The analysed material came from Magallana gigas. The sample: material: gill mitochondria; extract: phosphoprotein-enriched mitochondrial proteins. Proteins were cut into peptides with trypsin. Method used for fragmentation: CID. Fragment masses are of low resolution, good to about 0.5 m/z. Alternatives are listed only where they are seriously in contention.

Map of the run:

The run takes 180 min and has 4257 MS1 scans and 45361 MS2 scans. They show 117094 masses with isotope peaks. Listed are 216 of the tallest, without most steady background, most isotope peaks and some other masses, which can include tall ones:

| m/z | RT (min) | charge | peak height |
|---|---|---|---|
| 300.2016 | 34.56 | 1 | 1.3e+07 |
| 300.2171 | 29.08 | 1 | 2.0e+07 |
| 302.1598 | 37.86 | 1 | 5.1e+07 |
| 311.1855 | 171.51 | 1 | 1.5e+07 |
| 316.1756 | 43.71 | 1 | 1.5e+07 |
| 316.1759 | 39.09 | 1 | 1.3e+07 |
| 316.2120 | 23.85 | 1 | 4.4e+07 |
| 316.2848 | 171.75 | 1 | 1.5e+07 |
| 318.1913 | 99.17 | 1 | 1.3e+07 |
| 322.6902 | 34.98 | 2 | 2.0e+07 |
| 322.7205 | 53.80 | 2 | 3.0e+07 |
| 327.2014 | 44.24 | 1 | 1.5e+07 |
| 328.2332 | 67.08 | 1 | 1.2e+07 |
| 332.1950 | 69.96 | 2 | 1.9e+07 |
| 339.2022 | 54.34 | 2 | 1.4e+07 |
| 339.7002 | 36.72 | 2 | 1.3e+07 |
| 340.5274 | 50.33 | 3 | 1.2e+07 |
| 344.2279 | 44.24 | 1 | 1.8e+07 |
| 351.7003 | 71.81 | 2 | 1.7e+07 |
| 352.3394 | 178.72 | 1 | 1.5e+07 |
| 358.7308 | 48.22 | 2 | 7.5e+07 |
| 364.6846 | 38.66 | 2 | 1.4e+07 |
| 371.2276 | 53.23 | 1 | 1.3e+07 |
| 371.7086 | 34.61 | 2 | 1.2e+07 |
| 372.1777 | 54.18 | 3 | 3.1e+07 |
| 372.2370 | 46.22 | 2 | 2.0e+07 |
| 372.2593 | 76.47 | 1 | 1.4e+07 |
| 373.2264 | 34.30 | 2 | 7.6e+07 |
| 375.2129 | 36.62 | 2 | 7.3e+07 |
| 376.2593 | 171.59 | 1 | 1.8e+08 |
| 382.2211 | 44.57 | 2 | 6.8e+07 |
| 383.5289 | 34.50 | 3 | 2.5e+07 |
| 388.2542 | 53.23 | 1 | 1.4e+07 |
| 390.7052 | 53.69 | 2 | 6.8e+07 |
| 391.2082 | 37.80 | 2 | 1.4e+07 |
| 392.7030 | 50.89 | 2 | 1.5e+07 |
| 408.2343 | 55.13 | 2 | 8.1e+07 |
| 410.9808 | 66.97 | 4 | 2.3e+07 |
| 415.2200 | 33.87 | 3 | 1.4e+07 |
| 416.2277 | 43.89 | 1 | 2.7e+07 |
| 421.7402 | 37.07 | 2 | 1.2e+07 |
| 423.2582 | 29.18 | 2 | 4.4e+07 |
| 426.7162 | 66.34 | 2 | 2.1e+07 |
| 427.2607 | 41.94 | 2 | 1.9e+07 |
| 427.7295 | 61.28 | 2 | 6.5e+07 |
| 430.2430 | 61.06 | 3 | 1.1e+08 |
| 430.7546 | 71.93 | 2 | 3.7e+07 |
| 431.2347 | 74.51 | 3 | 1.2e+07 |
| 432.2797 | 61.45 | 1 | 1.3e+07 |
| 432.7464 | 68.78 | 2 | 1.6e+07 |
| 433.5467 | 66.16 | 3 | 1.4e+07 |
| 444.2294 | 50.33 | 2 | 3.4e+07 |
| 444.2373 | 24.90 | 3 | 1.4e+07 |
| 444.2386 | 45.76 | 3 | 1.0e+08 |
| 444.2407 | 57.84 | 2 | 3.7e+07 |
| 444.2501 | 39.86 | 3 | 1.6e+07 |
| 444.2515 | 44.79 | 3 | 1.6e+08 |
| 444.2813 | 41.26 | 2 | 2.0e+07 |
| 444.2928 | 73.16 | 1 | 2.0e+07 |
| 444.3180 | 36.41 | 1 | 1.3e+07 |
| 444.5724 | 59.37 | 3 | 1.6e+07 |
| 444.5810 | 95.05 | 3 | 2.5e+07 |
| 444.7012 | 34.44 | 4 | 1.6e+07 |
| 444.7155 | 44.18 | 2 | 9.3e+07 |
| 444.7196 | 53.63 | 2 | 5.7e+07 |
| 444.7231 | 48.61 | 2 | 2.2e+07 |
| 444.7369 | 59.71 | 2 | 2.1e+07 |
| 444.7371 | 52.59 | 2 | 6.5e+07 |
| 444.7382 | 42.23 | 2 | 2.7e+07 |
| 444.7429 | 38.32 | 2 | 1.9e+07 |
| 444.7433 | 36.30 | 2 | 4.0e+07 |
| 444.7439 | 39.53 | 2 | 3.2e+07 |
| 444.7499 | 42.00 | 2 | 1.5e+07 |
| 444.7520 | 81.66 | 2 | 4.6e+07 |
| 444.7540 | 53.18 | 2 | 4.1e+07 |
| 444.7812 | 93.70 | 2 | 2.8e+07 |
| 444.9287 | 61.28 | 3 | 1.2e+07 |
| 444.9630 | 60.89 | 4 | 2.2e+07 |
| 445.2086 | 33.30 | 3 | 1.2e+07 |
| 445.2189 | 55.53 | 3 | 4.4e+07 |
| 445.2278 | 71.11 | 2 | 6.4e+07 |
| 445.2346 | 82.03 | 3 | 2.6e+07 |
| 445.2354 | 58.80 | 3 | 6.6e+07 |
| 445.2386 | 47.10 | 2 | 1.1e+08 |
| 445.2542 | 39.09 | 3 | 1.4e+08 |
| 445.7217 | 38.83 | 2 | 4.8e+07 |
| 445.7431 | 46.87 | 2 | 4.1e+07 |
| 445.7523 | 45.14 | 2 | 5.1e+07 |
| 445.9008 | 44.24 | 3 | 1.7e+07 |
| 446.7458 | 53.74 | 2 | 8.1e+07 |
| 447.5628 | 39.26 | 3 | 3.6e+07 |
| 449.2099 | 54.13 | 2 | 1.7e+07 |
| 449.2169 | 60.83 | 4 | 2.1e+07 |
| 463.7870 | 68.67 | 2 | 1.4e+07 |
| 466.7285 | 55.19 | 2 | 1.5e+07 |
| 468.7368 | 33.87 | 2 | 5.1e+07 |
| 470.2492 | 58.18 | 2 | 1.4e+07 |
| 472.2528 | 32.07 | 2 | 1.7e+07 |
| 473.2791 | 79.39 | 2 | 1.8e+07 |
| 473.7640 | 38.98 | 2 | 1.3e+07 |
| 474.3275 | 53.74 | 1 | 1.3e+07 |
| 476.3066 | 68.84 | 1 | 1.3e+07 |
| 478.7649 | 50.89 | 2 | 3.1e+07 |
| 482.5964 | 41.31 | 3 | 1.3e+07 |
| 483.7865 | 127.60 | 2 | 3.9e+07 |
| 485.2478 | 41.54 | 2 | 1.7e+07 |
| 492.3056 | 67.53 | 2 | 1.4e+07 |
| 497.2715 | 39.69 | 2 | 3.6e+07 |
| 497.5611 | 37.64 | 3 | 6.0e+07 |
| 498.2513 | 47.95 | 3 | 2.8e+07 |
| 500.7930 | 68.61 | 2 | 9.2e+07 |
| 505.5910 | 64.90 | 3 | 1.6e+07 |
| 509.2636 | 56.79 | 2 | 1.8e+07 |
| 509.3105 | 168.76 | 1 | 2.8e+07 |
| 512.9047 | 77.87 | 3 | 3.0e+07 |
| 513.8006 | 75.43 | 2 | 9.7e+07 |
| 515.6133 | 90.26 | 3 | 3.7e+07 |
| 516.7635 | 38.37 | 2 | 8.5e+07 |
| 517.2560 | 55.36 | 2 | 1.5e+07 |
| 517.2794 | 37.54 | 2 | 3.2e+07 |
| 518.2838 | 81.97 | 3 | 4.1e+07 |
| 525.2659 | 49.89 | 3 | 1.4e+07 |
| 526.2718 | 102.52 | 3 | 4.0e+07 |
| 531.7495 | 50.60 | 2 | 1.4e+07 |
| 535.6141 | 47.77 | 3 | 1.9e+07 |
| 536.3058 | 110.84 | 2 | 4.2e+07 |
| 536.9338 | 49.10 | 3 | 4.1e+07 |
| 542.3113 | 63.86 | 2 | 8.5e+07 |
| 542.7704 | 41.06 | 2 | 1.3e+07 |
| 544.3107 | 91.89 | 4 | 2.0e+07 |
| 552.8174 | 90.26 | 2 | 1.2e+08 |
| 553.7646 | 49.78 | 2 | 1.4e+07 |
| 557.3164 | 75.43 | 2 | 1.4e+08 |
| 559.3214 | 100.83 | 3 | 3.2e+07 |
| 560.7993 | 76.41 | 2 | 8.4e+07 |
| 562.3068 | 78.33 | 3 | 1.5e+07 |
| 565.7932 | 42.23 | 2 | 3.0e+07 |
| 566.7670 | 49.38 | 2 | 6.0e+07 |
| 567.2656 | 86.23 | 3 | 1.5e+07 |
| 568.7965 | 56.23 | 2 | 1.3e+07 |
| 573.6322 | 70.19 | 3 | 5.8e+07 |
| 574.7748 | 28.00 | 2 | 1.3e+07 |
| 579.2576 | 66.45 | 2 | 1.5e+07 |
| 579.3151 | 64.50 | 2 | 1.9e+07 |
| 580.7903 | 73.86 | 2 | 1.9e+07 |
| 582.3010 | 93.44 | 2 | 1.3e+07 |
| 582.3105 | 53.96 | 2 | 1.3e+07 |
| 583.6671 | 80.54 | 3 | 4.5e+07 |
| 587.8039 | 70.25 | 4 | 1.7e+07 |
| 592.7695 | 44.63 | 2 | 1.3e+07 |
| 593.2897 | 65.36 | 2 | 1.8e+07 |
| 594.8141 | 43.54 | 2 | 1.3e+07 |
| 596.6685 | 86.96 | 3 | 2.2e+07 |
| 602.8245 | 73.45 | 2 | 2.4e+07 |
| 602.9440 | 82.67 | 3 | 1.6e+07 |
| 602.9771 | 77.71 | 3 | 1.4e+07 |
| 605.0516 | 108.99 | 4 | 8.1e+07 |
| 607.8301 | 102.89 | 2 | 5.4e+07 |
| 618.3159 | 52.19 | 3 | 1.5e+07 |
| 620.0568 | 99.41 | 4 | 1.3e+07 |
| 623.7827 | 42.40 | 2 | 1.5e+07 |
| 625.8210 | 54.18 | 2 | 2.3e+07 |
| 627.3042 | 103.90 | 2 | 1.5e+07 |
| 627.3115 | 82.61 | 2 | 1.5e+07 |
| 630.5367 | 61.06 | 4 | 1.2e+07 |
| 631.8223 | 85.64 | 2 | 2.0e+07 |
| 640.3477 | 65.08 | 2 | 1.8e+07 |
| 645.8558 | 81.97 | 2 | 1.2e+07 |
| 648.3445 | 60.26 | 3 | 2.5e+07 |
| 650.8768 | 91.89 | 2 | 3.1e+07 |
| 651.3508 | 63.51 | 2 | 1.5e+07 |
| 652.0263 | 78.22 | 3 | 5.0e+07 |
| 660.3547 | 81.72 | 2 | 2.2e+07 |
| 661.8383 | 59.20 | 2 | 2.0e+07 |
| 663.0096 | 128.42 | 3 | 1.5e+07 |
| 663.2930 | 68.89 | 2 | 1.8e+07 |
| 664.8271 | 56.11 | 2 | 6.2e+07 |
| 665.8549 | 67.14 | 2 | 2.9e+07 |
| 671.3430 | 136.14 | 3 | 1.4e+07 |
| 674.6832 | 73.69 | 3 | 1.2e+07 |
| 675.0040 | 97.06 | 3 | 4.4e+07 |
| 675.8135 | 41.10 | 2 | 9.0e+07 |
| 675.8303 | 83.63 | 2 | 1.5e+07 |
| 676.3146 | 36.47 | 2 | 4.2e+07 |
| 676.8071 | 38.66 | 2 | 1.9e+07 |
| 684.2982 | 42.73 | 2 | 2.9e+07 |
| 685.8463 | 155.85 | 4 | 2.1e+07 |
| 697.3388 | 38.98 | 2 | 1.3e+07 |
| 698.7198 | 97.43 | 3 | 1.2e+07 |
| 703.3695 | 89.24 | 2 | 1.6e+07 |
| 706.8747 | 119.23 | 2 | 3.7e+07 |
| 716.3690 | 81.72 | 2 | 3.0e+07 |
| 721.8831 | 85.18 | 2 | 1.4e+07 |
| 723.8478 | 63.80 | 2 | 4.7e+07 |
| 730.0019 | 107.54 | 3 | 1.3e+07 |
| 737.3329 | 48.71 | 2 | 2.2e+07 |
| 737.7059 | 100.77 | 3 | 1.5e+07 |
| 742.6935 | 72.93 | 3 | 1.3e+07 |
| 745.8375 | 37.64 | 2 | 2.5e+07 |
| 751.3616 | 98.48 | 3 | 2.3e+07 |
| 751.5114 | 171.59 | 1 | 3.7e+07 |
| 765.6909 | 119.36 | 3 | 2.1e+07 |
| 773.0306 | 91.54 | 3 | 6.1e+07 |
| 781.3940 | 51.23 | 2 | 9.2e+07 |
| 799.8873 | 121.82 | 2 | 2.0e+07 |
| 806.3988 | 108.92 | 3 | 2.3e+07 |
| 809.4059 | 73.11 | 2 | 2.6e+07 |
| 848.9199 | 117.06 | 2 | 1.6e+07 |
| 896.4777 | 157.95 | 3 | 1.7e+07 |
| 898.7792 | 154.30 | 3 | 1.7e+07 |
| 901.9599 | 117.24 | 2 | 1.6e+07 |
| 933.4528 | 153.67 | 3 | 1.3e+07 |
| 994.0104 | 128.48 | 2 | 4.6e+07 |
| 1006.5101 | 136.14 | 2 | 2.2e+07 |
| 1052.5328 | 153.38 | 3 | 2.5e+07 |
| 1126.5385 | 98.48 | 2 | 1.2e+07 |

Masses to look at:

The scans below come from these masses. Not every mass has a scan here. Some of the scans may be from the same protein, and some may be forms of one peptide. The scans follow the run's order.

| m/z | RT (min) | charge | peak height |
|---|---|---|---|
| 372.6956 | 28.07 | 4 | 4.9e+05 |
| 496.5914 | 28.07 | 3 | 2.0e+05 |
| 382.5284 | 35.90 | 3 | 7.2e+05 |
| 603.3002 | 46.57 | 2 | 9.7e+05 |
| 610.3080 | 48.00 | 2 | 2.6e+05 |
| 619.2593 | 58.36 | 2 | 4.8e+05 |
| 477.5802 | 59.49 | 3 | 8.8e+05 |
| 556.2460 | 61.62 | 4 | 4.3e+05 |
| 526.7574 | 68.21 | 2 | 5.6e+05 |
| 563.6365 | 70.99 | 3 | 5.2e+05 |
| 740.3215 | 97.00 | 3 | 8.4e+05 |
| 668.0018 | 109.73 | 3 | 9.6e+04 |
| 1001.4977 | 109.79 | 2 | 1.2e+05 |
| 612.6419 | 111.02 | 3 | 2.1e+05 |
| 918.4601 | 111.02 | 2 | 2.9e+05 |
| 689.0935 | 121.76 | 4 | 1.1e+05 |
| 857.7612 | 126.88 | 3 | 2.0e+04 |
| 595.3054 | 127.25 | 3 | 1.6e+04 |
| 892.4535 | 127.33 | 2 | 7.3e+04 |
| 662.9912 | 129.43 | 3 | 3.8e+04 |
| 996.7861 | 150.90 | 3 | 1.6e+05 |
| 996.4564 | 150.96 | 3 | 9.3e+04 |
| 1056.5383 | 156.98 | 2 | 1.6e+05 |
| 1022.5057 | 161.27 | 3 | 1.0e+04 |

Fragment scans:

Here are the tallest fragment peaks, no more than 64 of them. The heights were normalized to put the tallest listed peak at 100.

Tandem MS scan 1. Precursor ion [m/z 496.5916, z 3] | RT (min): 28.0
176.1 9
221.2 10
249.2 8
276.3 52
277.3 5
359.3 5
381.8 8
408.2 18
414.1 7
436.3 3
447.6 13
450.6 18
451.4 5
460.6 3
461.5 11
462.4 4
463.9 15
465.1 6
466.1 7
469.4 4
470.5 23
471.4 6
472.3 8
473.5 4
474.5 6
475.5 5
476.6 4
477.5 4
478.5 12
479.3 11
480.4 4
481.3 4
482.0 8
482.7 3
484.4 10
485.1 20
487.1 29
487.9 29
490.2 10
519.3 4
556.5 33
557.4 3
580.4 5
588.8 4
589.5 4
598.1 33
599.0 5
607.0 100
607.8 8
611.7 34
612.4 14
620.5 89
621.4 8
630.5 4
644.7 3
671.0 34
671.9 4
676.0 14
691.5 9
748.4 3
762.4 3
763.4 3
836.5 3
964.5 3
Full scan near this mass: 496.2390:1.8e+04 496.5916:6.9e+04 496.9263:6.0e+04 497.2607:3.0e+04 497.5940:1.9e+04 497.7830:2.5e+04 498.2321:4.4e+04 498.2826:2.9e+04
Assigned peaks:
a2+: 221.2
b2+: 249.2
y2+: 276.3
y7++: 381.8
y12+++: 447.6
y8++: 450.6
b4-H2O+: 472.3
b9++: 485.1
b4+: 490.2
y4+: 519.3
y10++: 556.5
b5+: 589.5
b11-H2O++: 598.1
b11++: 607.0
y11++: 620.5
y12++: 671.0
y7+: 762.4
b8-H2O+: 836.5
Rank 1: FTQLVHGADKDTR
Probability: 99%
From: DnaJ homolog subfamily C member 10 (A0A8W8L9F9, Magallana gigas)

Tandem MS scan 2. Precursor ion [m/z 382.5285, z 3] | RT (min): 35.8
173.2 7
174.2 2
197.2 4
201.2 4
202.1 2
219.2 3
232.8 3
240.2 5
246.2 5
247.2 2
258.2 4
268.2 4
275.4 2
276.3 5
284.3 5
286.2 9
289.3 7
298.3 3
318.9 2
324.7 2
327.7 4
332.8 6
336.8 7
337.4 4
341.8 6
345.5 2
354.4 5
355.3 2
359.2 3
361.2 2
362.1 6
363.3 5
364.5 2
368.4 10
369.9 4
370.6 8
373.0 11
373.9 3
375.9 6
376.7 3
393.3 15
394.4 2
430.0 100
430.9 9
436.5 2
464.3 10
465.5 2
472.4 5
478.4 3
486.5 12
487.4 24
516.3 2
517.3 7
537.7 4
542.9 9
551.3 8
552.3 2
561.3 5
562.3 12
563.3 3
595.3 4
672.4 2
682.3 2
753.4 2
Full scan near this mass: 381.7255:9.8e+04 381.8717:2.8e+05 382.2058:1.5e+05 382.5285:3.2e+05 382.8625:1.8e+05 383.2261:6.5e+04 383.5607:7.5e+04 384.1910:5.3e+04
Assigned peaks:
b2+: 173.2
y2+: 246.2
y5++: 276.3
b7++: 341.8
b8-H2O++: 368.4
y3+: 393.3
y3+ 13C: 394.4
y4+: 464.3
y4+ 13C: 465.5
b10++: 486.5
y9++: 487.4
y5+: 551.3
y5+ 13C: 552.3
b6+: 595.3
b7+: 682.3
b8+: 753.4
Rank 1: ATAHDVSAFAR
Probability: 99%
From: DnaJ homolog subfamily C member 10 (A0A8W8L9F9, Magallana gigas)

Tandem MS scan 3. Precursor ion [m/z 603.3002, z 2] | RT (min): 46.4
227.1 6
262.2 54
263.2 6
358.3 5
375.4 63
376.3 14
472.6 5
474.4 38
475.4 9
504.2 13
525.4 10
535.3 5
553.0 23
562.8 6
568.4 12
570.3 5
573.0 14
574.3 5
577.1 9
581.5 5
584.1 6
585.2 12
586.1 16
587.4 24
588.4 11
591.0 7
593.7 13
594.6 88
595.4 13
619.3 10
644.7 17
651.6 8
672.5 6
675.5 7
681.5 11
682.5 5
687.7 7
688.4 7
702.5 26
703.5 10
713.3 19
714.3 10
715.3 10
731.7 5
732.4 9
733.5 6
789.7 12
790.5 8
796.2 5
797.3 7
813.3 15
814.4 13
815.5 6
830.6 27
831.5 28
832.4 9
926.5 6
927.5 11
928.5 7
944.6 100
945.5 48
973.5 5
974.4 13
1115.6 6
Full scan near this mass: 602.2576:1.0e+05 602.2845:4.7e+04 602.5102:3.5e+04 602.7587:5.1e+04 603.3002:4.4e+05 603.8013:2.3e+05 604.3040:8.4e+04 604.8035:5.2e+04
Assigned peaks:
b2+ or y2+: 262.2
y3+: 375.4
y4+: 474.4
y4+ 13C: 475.4
b4+: 504.2
y9++: 553.0
y5+: 587.4
y5+ 13C: 588.4
p-H2O++: 594.6
b5+: 619.3
y6+: 702.5
y6+ 13C: 703.5
b6+: 732.4
y7+: 830.6
b7+: 831.5
b7+ 13C: 832.4
b8-NH3+ or y8-NH3+: 927.5
y8+: 944.6
y8+ 13C: 945.5
Rank 1: TC(+57.02)NQDLVLSR
Probability: 99%
From: Sema domain-containing protein (A0A8W8HS29, Magallana gigas)

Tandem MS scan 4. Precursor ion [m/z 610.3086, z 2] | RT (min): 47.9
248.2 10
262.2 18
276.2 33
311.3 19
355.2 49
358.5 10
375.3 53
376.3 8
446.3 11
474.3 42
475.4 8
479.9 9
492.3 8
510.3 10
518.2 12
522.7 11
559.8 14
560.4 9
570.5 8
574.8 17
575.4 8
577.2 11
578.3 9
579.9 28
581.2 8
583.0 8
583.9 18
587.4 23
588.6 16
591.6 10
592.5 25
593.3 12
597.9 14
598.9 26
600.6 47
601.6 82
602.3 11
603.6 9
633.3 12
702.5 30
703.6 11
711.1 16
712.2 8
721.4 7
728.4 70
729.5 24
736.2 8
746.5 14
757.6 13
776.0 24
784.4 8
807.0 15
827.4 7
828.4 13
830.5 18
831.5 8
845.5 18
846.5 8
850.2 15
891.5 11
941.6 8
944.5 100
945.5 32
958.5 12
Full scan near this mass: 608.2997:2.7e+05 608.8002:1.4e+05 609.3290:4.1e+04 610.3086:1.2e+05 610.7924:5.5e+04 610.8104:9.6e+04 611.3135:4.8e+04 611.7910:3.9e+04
Relative to scan 3, the neutral mass is about 14.02 Da heavier. Recurring here: that scan's y3+, y4+, y5+, y6+, y7+ and y8+. Shifted by that mass: that scan's b4+ to 518.2, b5+ to 633.3, b6+ to 746.5, b7+ to 845.5.
Assigned peaks:
a2+: 248.2
y2+: 262.2
b2+: 276.2
y3+: 375.3
y3+ 13C: 376.3
y4+: 474.3
y4+ 13C: 475.4
b4+: 518.2
y5-NH3+: 570.5
y5+: 587.4
p-H2O++: 601.6
b5+: 633.3
y6+: 702.5
y6+ 13C: 703.6
b6-H2O+: 728.4
b6-H2O+ 13C: 729.5
b6+: 746.5
b7-H2O+: 827.4
b7-NH3+: 828.4
y7+: 830.5
y7+ 13C: 831.5
b7+: 845.5
b7+ 13C: 846.5
y8+: 944.5
y8+ 13C: 945.5
b8+: 958.5
Rank 1: TC(+71.04)NQDLVLSR
Probability: 90%
From: Sema domain-containing protein (A0A8W8HS29, Magallana gigas)

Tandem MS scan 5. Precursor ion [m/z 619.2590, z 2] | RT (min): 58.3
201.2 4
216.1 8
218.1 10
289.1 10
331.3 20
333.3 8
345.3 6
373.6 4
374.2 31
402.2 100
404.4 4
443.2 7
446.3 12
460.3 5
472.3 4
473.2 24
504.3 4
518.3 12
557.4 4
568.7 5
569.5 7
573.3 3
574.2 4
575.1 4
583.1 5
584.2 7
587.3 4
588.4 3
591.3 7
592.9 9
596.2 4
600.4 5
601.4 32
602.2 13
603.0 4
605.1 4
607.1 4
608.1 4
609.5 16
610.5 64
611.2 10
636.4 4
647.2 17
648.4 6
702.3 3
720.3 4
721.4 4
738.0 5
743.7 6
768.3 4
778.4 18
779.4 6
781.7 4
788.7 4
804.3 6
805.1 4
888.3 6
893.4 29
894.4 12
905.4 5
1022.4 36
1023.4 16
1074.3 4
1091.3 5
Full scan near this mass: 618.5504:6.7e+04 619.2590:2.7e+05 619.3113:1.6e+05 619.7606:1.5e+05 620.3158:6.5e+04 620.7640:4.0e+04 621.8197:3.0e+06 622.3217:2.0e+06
Assigned peaks:
b2+: 216.1
y2+: 333.3
b3+: 345.3
y3+: 404.4
b4-NH3+: 443.2
b4+: 460.3
y4+: 518.3
b5-H2O+: 573.3
b5-NH3+: 574.2
b5+: 591.3
p-H2O++: 610.5
y5+: 647.2
y5+ 13C: 648.4
b6-H2O+: 702.3
b6+: 720.3
y6+: 778.4
y6+ 13C: 779.4
b8-NH3+: 888.3
y7+: 893.4
y7+ 13C: 894.4
b8+: 905.4
y8+: 1022.4
y8+ 13C: 1023.4
b9-NH3+: 1074.3
b9+: 1091.3
Rank 1: TNEDMENAWK
Probability: 99%
From: Sema domain-containing protein (A0A8W8HS29, Magallana gigas)

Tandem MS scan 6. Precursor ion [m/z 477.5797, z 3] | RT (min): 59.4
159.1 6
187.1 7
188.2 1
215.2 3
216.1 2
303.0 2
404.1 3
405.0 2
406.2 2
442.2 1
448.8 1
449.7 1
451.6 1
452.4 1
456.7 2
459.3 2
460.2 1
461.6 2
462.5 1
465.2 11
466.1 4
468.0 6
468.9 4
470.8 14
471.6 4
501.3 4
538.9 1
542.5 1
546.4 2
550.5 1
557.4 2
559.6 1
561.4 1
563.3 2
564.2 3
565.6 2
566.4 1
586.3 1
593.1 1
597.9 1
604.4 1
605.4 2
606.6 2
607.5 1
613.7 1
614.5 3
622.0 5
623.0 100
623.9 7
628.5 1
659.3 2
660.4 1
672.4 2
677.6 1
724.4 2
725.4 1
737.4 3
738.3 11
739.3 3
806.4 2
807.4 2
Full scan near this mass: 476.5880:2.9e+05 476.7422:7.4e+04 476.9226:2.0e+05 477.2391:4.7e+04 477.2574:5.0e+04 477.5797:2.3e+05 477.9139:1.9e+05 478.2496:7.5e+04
Assigned peaks:
a2+: 159.1
b2+: 187.1
b8++: 465.2
y10++: 623.0
Rank 1: SVNEHFSEQLIK
Probability: 60%
Competing matches: other (confidence 40%)
From: DZIP3-like HEPN domain-containing protein (A0A8W8JSV1, Magallana gigas), if the peptide is right

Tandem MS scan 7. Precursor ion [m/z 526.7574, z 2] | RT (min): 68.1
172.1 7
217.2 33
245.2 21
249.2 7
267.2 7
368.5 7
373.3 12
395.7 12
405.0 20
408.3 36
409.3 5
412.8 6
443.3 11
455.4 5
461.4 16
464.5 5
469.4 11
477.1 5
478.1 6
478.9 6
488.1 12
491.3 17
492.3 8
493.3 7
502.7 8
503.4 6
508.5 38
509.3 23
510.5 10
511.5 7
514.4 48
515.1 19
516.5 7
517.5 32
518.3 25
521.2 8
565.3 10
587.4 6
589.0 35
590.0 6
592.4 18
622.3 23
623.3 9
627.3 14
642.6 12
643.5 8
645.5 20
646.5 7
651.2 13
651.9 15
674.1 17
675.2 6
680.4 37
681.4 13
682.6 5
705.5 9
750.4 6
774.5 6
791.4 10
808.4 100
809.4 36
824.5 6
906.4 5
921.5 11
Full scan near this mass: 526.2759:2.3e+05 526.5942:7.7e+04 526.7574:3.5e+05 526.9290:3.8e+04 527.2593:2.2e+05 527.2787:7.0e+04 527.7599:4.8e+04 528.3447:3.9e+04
Assigned peaks:
a2+: 217.2
b2+: 245.2
b3+: 373.3
y7++: 405.0
y8++: 461.4
b4+: 488.1
p-H2O++: 517.5
y5+: 565.3
y6+: 680.4
y6+ 13C: 681.4
b6+: 750.4
y7-NH3+: 791.4
y7+: 808.4
y7+ 13C: 809.4
b8+: 906.4
y8+: 921.5
Rank 1: MLQDFDGVK
Probability: 99%
From: DnaJ homolog subfamily C member 10 (A0A8W8L9F9, Magallana gigas)

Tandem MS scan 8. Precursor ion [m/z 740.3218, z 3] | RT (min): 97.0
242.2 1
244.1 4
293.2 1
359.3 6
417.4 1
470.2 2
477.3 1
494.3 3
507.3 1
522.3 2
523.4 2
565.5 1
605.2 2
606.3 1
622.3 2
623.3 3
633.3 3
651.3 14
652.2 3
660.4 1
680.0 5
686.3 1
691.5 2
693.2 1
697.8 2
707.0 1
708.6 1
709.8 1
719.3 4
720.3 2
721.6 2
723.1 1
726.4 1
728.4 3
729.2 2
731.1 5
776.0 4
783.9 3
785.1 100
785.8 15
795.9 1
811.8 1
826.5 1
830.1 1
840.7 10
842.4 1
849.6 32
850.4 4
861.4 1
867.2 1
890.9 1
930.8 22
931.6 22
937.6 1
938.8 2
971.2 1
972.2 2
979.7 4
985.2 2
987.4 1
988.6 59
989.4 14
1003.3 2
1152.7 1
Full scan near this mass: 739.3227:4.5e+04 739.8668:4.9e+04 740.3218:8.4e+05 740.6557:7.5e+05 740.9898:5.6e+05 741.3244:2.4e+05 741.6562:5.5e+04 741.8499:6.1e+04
Assigned peaks:
b2+: 244.1
b3+: 359.3
a4+: 494.3
b4+: 522.3
a5+: 623.3
b5-H2O+: 633.3
b5+: 651.3
b5+ 13C: 652.2
y12++: 680.0
y14-H2O++: 776.0
y14++: 785.1
y15-H2O++: 840.7
y15++: 849.6
y16++: 930.8
y17-H2O++: 979.7
y17++: 988.6
Rank 1: GWDYEPLDDETHTGADIER
Probability: 90%
From: DZIP3-like HEPN domain-containing protein (A0A8W8JSV1, Magallana gigas)

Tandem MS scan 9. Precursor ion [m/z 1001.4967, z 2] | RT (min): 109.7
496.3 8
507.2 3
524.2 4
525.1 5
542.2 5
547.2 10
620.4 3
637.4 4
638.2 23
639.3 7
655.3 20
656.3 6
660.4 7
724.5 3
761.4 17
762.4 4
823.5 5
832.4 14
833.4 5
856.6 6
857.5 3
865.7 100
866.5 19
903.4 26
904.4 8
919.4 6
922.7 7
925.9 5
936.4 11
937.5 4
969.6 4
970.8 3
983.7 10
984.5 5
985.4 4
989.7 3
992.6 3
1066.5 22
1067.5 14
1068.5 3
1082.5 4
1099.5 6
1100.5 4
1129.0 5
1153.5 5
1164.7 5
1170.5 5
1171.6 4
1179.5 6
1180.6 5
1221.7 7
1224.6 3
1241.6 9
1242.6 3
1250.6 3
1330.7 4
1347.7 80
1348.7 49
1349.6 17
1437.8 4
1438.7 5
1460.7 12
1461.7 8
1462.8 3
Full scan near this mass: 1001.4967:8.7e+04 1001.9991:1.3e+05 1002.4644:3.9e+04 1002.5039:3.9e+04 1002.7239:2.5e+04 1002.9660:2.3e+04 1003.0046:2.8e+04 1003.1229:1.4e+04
Assigned peaks:
b6-H2O+: 524.2
b6-NH3+: 525.1
b6+: 542.2
y5+: 547.2
b7-NH3+: 638.2
b7-NH3+ 13C: 639.3
b7+: 655.3
b7+ 13C: 656.3
y6+: 660.4
y7+: 761.4
y7+ 13C: 762.4
b9+: 823.5
y8+: 832.4
y8+ 13C: 833.4
y17++: 865.7
y9+: 903.4
y9+ 13C: 904.4
b10-NH3+: 919.4
b10+: 936.4
b10+ 13C: 937.5
y10+: 1066.5
y10+ 13C: 1067.5
b11-NH3+: 1082.5
b11+: 1099.5
b11+ 13C: 1100.5
b12-NH3+: 1153.5
b12+: 1170.5
b12+ 13C: 1171.6
y11+: 1179.5
y11+ 13C: 1180.6
b13-NH3+: 1224.6
b13+: 1241.6
b13+ 13C: 1242.6
y12+: 1250.6
y13-NH3+: 1330.7
y13+: 1347.7
y13+ 13C: 1348.7
b15-H2O+: 1437.8
b15-NH3+: 1438.7
y14+: 1460.7
y14+ 13C: 1461.7
Rank 1: TGNPGDLPALYAATINDNGK
Probability: 99%
From: Sema domain-containing protein (A0A8W8HS29, Magallana gigas)

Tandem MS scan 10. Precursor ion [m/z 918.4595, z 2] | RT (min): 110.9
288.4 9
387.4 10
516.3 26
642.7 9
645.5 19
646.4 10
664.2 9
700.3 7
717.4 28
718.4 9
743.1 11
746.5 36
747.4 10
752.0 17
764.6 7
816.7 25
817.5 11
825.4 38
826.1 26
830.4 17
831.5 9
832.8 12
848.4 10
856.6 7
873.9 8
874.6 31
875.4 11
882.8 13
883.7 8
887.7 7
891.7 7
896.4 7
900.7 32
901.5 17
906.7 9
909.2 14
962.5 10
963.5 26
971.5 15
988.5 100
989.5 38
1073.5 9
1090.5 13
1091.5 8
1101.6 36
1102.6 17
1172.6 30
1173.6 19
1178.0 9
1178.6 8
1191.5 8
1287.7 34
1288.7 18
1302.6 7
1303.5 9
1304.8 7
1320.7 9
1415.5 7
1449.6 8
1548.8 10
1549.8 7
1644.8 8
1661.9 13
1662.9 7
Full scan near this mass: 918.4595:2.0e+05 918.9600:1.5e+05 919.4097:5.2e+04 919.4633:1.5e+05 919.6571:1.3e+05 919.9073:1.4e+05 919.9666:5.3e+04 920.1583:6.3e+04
Assigned peaks:
y2+: 288.4
y3+: 387.4
y4+: 516.3
y5+: 645.5
b6+: 664.2
b7-H2O+: 717.4
b7-H2O+ 13C: 718.4
y13-H2O++: 743.1
y6+: 746.5
y6+ 13C: 747.4
y13++: 752.0
y14++: 825.4
b8-H2O+: 830.4
b8-H2O+ 13C: 831.5
b8+: 848.4
y7-H2O+: 856.6
y7+: 874.6
y7+ 13C: 875.4
b9+: 962.5
y8-NH3+: 971.5
y8+: 988.5
y8+ 13C: 989.5
b10-NH3+: 1073.5
b10+: 1090.5
b10+ 13C: 1091.5
y9+: 1101.6
y9+ 13C: 1102.6
y10+: 1172.6
y10+ 13C: 1173.6
b11+: 1191.5
y11+: 1287.7
y11+ 13C: 1288.7
b12-H2O+: 1302.6
b12+: 1320.7
b13+: 1449.6
b14+: 1548.8
b14+ 13C: 1549.8
b15-NH3+: 1644.8
b15+: 1661.9
b15+ 13C: 1662.9
Rank 1: SVFSQDALNQTEEVLR
Probability: 99%
From: DZIP3-like HEPN domain-containing protein (A0A8W8JSV1, Magallana gigas)

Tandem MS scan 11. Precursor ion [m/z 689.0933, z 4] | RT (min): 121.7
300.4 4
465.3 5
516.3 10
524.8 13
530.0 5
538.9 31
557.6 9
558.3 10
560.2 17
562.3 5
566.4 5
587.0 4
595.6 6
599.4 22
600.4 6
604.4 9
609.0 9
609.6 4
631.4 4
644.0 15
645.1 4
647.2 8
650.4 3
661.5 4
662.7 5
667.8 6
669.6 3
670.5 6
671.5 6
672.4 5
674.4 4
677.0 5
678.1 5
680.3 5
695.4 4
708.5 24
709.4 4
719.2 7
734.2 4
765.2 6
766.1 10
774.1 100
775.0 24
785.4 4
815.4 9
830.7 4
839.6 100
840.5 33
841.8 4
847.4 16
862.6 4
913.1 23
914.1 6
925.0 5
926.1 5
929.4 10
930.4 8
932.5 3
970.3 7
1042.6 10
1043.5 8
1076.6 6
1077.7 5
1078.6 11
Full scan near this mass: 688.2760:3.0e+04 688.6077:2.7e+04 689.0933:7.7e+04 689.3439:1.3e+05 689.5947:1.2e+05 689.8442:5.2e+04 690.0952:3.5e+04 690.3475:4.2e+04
Assigned peaks:
y13+++: 516.3
b9++: 538.9
y14+++: 560.2
y10++: 562.3
y5+: 599.4
y5+ 13C: 600.4
b10++: 604.4
y15+++: 609.0
y11++: 644.0
y12++: 708.5
y19+++: 766.1
y13++: 774.1
y7+: 785.4
b7+: 815.4
y14++: 839.6
y21+++: 847.4
y15++: 913.1
b8+: 929.4
b8+ 13C: 930.4
b17++: 1042.6
b9+: 1076.6
Rank 1: TLKDVEENFMMEYPLKDAPVQQK
Probability: 99%
From: Sema domain-containing protein (A0A8W8HS29, Magallana gigas)

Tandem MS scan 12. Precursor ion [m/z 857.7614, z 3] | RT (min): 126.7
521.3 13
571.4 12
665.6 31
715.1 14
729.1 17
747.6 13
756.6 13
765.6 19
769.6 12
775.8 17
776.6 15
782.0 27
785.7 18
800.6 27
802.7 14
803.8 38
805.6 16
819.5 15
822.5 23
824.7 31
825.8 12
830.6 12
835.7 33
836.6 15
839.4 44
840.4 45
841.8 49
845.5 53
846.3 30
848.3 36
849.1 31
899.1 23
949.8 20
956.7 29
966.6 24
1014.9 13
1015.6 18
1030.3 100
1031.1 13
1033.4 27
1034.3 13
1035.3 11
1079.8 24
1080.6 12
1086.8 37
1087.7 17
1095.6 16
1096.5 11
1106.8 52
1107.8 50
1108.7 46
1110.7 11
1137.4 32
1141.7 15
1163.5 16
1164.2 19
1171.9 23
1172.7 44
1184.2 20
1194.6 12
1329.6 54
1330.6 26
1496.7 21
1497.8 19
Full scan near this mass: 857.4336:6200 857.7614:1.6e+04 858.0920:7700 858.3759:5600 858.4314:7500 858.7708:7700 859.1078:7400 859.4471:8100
Assigned peaks:
y20+++: 782.0
y14++: 824.7
y16++: 949.8
y8+: 966.6
y17++: 1014.9
y18++ or y9+: 1079.8
b19++: 1110.7
y20++: 1171.9
b20++: 1184.2
Rank 1: NLQGEMSYEKPTILLC(+57.02)DNLFGK via the M+1 peak
Probability: 85%
Competing matches: other (confidence 15%)
From: DZIP3-like HEPN domain-containing protein (A0A8W8JSV1, Magallana gigas)

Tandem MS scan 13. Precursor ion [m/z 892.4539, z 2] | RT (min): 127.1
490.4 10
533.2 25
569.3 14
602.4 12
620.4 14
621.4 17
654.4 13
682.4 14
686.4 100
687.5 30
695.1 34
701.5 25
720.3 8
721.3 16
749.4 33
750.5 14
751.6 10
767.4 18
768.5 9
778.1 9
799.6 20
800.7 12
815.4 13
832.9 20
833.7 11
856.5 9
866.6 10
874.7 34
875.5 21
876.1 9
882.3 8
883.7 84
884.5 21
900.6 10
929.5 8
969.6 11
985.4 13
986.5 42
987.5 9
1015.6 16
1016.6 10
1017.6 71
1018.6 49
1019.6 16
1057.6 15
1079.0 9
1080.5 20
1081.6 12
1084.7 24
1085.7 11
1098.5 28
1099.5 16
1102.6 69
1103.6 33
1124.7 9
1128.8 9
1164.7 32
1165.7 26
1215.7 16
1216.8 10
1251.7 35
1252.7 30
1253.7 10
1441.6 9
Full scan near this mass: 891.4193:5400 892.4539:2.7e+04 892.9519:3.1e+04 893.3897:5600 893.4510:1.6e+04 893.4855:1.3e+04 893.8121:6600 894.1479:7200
Assigned peaks:
y4+: 490.4
b5+: 533.2
b6-H2O+: 602.4
b6+: 620.4
y5+: 621.4
y12++: 695.1
y6+: 720.3
b7-H2O+: 749.4
b7-H2O+ 13C: 750.5
b7+: 767.4
b7+ 13C: 768.5
y7-H2O+: 815.4
p-H2O++: 883.7
y9+: 1017.6
y9+ 13C: 1018.6
y10+: 1164.7
y10+ 13C: 1165.7
y11+: 1251.7
y11+ 13C: 1252.7
Rank 1: (-17.03)-QNGIHSFPSLVMFPAR
Probability: 99%
From: DnaJ homolog subfamily C member 10 (A0A8W8L9F9, Magallana gigas)

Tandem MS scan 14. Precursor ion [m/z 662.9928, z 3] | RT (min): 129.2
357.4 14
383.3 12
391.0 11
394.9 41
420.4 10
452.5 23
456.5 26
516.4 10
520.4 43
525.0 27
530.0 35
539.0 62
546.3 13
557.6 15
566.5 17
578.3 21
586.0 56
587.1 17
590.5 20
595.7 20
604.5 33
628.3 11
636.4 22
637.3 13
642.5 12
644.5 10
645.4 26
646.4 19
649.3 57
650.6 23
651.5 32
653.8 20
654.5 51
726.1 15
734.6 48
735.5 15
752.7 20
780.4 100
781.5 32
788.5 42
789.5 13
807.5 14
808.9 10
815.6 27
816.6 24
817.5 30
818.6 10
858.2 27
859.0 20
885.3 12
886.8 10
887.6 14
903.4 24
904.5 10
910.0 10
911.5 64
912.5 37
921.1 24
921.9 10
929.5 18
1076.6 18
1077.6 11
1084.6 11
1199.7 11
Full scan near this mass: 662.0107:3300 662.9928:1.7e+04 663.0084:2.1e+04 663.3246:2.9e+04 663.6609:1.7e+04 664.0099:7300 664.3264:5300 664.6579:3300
Relative to scan 11, this peptide measures about 766.39 Da lighter. Shared peaks include that scan's b8+, b9+, b9++ and b10++. Shifted by that mass, divided by the ion's charge: that scan's y13++ to 391.0 (y6++ here), y15++ to 530.0 (y8++ here).
Assigned peaks:
y3+: 357.4
y6++: 391.0
y7++ or b8-H2O++: 456.5
y4+: 520.4
y8++: 530.0
b9++: 539.0
b10++: 604.5
y5+: 649.3
y10++: 651.5
b12++: 734.6
y6+: 780.4
y6+ 13C: 781.5
y7+: 911.5
y7+ 13C: 912.5
b15++: 921.1
b8+: 929.5
b9+: 1076.6
b9+ 13C: 1077.6
Rank 1: TLKDVEENFMMEYPLK
Probability: 99%
From: Sema domain-containing protein (A0A8W8HS29, Magallana gigas)

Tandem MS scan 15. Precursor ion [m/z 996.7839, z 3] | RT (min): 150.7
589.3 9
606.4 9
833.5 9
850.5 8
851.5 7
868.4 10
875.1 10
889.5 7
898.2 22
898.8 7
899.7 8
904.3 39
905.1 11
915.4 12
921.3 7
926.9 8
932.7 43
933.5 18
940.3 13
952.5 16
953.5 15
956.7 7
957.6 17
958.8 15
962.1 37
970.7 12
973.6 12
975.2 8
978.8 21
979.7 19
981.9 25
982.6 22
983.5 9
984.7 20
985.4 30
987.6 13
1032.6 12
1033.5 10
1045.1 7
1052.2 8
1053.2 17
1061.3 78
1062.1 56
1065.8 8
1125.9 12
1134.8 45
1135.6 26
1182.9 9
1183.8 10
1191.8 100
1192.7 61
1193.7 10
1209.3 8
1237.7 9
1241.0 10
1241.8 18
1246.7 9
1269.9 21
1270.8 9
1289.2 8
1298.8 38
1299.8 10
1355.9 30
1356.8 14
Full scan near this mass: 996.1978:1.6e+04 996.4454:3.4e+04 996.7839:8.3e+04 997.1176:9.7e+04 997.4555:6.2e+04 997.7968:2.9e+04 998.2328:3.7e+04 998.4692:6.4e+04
Assigned peaks:
b6-NH3+: 589.3
b6+: 606.4
b8+: 868.4
y14++: 875.1
y24+++: 904.3
y15++: 932.7
y7+: 952.5
y16++: 981.9
y17++: 1032.6
y18++: 1061.3
y8+: 1065.8
y19++: 1134.8
y20++: 1191.8
y10+: 1237.7
y21++: 1241.8
y23++: 1298.8
y24++: 1355.9
Rank 1: DYNGGVN(+0.98)FGTVDC(+57.02)TIHGDLC(+57.02)QVYNIR
Probability: 65%
Competing matches: DYNGGVNFGTVDC(+57.02)TIHGDLC(+57.02)QVYNIR via the M+1 peak (confidence 15%); DYN(+0.98)GGVNFGTVDC(+57.02)TIHGDLC(+57.02)QVYNIR (confidence 15%)
From: DnaJ homolog subfamily C member 10 (A0A8W8L9F9, Magallana gigas)

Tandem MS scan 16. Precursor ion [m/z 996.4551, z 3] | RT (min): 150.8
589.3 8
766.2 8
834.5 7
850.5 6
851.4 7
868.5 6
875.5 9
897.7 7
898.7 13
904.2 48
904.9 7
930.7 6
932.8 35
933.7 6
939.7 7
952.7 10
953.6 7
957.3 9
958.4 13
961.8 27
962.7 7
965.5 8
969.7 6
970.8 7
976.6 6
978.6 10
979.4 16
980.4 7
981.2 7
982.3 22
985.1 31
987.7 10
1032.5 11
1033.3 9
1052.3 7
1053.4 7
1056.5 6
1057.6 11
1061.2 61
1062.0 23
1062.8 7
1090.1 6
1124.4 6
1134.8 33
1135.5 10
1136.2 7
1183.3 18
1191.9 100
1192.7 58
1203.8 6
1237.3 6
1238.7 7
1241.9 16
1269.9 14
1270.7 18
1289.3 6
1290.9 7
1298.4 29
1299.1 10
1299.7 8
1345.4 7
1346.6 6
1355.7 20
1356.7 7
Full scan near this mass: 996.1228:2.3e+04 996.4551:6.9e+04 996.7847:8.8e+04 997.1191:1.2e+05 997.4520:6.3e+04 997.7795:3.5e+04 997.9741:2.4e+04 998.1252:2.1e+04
Assigned peaks:
b6-NH3+: 589.3
b17++ or y24+++: 904.2
y15++: 932.8
y25+++: 958.4
b18++: 961.8
y16++: 982.3
y17++: 1032.5
y18++: 1061.2
b11+: 1124.4
y19++: 1134.8
y20++: 1191.9
y22++: 1269.9
y23++: 1298.4
Rank 1: DYNGGVNFGTVDC(+57.02)TIHGDLC(+57.02)QVYNIR
Probability: 90%
From: DnaJ homolog subfamily C member 10 (A0A8W8L9F9, Magallana gigas)

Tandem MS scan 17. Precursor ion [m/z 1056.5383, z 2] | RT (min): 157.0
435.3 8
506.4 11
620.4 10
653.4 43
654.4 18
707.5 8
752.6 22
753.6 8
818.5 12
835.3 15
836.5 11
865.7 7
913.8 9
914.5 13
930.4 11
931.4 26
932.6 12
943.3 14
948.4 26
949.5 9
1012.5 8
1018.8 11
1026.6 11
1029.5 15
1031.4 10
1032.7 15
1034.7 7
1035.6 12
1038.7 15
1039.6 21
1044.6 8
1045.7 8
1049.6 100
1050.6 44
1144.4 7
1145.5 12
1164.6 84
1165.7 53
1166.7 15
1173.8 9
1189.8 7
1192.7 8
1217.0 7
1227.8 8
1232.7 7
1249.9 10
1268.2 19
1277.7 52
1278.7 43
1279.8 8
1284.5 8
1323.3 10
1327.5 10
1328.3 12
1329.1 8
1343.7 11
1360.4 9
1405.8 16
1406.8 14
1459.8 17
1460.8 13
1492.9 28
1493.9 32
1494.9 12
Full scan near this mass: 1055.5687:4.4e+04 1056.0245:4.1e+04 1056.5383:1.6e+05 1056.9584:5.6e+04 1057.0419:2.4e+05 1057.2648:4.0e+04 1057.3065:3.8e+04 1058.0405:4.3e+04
Assigned peaks:
y3+: 435.3
y4+: 506.4
b5+: 620.4
y5+: 653.4
y5+ 13C: 654.4
b6+: 707.5
y6+: 752.6
y6+ 13C: 753.6
b7-NH3+: 818.5
b7+: 835.3
y7+: 865.7
b8-H2O+: 930.4
b8-NH3+: 931.4
b8-NH3+ 13C: 932.6
y16++: 943.3
b8+: 948.4
b8+ 13C: 949.5
y9-NH3+: 1032.7
y9+: 1049.6
y9+ 13C: 1050.6
y10+: 1164.6
y10+ 13C: 1165.7
y11+: 1277.7
y11+ 13C: 1278.7
b12-NH3+: 1343.7
y12+: 1405.8
y12+ 13C: 1406.8
b13+: 1459.8
b13+ 13C: 1460.8
y13+: 1492.9
y13+ 13C: 1493.9
Rank 1: NLNDYSQLDPSLVFAFLR
Probability: 99%
From: DZIP3-like HEPN domain-containing protein (A0A8W8JSV1, Magallana gigas)

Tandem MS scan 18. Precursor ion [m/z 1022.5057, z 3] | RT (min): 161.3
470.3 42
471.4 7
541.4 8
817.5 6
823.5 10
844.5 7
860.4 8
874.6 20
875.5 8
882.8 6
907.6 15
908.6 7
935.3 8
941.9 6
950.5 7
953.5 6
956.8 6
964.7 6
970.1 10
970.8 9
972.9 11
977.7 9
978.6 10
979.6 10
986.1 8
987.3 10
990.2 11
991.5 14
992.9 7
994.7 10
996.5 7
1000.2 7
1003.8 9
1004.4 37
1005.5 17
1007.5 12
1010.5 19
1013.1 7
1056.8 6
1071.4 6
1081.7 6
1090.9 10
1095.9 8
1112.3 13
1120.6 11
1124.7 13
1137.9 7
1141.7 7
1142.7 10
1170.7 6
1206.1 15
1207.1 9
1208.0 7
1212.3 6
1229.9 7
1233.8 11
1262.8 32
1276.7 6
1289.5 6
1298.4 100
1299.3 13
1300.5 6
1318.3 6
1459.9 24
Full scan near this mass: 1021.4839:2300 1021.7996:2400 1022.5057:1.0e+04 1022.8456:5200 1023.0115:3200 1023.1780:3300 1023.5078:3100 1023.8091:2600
Assigned peaks: none made
Rank 1: not identified

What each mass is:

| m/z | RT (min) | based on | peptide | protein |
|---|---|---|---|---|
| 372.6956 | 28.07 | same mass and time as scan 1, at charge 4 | FTQLVHGADKDTR | DnaJ homolog subfamily C member 10 (A0A8W8L9F9) |
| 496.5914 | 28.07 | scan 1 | FTQLVHGADKDTR | DnaJ homolog subfamily C member 10 (A0A8W8L9F9) |
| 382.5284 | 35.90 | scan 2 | ATAHDVSAFAR | DnaJ homolog subfamily C member 10 (A0A8W8L9F9) |
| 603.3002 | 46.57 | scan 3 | TC(+57.02)NQDLVLSR | Sema domain-containing protein (A0A8W8HS29) |
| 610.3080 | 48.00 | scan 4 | TC(+71.04)NQDLVLSR | Sema domain-containing protein (A0A8W8HS29) |
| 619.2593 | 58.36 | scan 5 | TNEDMENAWK | Sema domain-containing protein (A0A8W8HS29) |
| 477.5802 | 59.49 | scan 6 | SVNEHFSEQLIK (uncertain) | DZIP3-like HEPN domain-containing protein (A0A8W8JSV1), if the peptide is right |
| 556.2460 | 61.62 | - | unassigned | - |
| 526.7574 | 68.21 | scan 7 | MLQDFDGVK | DnaJ homolog subfamily C member 10 (A0A8W8L9F9) |
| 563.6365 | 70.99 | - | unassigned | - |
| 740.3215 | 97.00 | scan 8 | GWDYEPLDDETHTGADIER | DZIP3-like HEPN domain-containing protein (A0A8W8JSV1) |
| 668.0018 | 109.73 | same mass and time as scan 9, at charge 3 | TGNPGDLPALYAATINDNGK | Sema domain-containing protein (A0A8W8HS29) |
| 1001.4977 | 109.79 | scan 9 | TGNPGDLPALYAATINDNGK | Sema domain-containing protein (A0A8W8HS29) |
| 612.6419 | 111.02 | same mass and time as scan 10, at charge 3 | SVFSQDALNQTEEVLR | DZIP3-like HEPN domain-containing protein (A0A8W8JSV1) |
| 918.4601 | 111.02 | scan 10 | SVFSQDALNQTEEVLR | DZIP3-like HEPN domain-containing protein (A0A8W8JSV1) |
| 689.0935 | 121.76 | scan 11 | TLKDVEENFMMEYPLKDAPVQQK | Sema domain-containing protein (A0A8W8HS29) |
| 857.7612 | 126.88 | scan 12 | NLQGEMSYEKPTILLC(+57.02)DNLFGK via the M+1 peak | DZIP3-like HEPN domain-containing protein (A0A8W8JSV1) |
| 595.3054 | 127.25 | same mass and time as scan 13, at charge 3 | (-17.03)-QNGIHSFPSLVMFPAR | DnaJ homolog subfamily C member 10 (A0A8W8L9F9) |
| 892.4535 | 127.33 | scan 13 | (-17.03)-QNGIHSFPSLVMFPAR | DnaJ homolog subfamily C member 10 (A0A8W8L9F9) |
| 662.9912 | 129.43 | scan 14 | TLKDVEENFMMEYPLK | Sema domain-containing protein (A0A8W8HS29) |
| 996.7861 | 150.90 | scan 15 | DYNGGVN(+0.98)FGTVDC(+57.02)TIHGDLC(+57.02)QVYNIR (modification uncertain) | DnaJ homolog subfamily C member 10 (A0A8W8L9F9) |
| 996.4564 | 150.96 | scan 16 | DYNGGVNFGTVDC(+57.02)TIHGDLC(+57.02)QVYNIR | DnaJ homolog subfamily C member 10 (A0A8W8L9F9) |
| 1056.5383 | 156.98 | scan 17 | NLNDYSQLDPSLVFAFLR | DZIP3-like HEPN domain-containing protein (A0A8W8JSV1) |
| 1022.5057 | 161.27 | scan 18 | unassigned | - |

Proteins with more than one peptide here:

- Scans 1, 2, 7, 13, 15 and 16: 5 peptides of DnaJ homolog subfamily C member 10 (A0A8W8L9F9, Magallana gigas). These scans cover residues 196-211, 429-439, 492-517, 562-574 and 600-608 of its 802 residues.
- Scans 3, 4, 5, 9, 11 and 14: 5 peptides of Sema domain-containing protein (A0A8W8HS29, Magallana gigas). These scans cover residues 184-203, 386-408, 603-612 and 640-649 of its 694 residues.
- Scans 8, 10, 12 and 17: 4 peptides of DZIP3-like HEPN domain-containing protein (A0A8W8JSV1, Magallana gigas). These scans cover residues 305-322, 334-352, 480-501 and 505-520 of its 814 residues. Scan 6 may belong here too.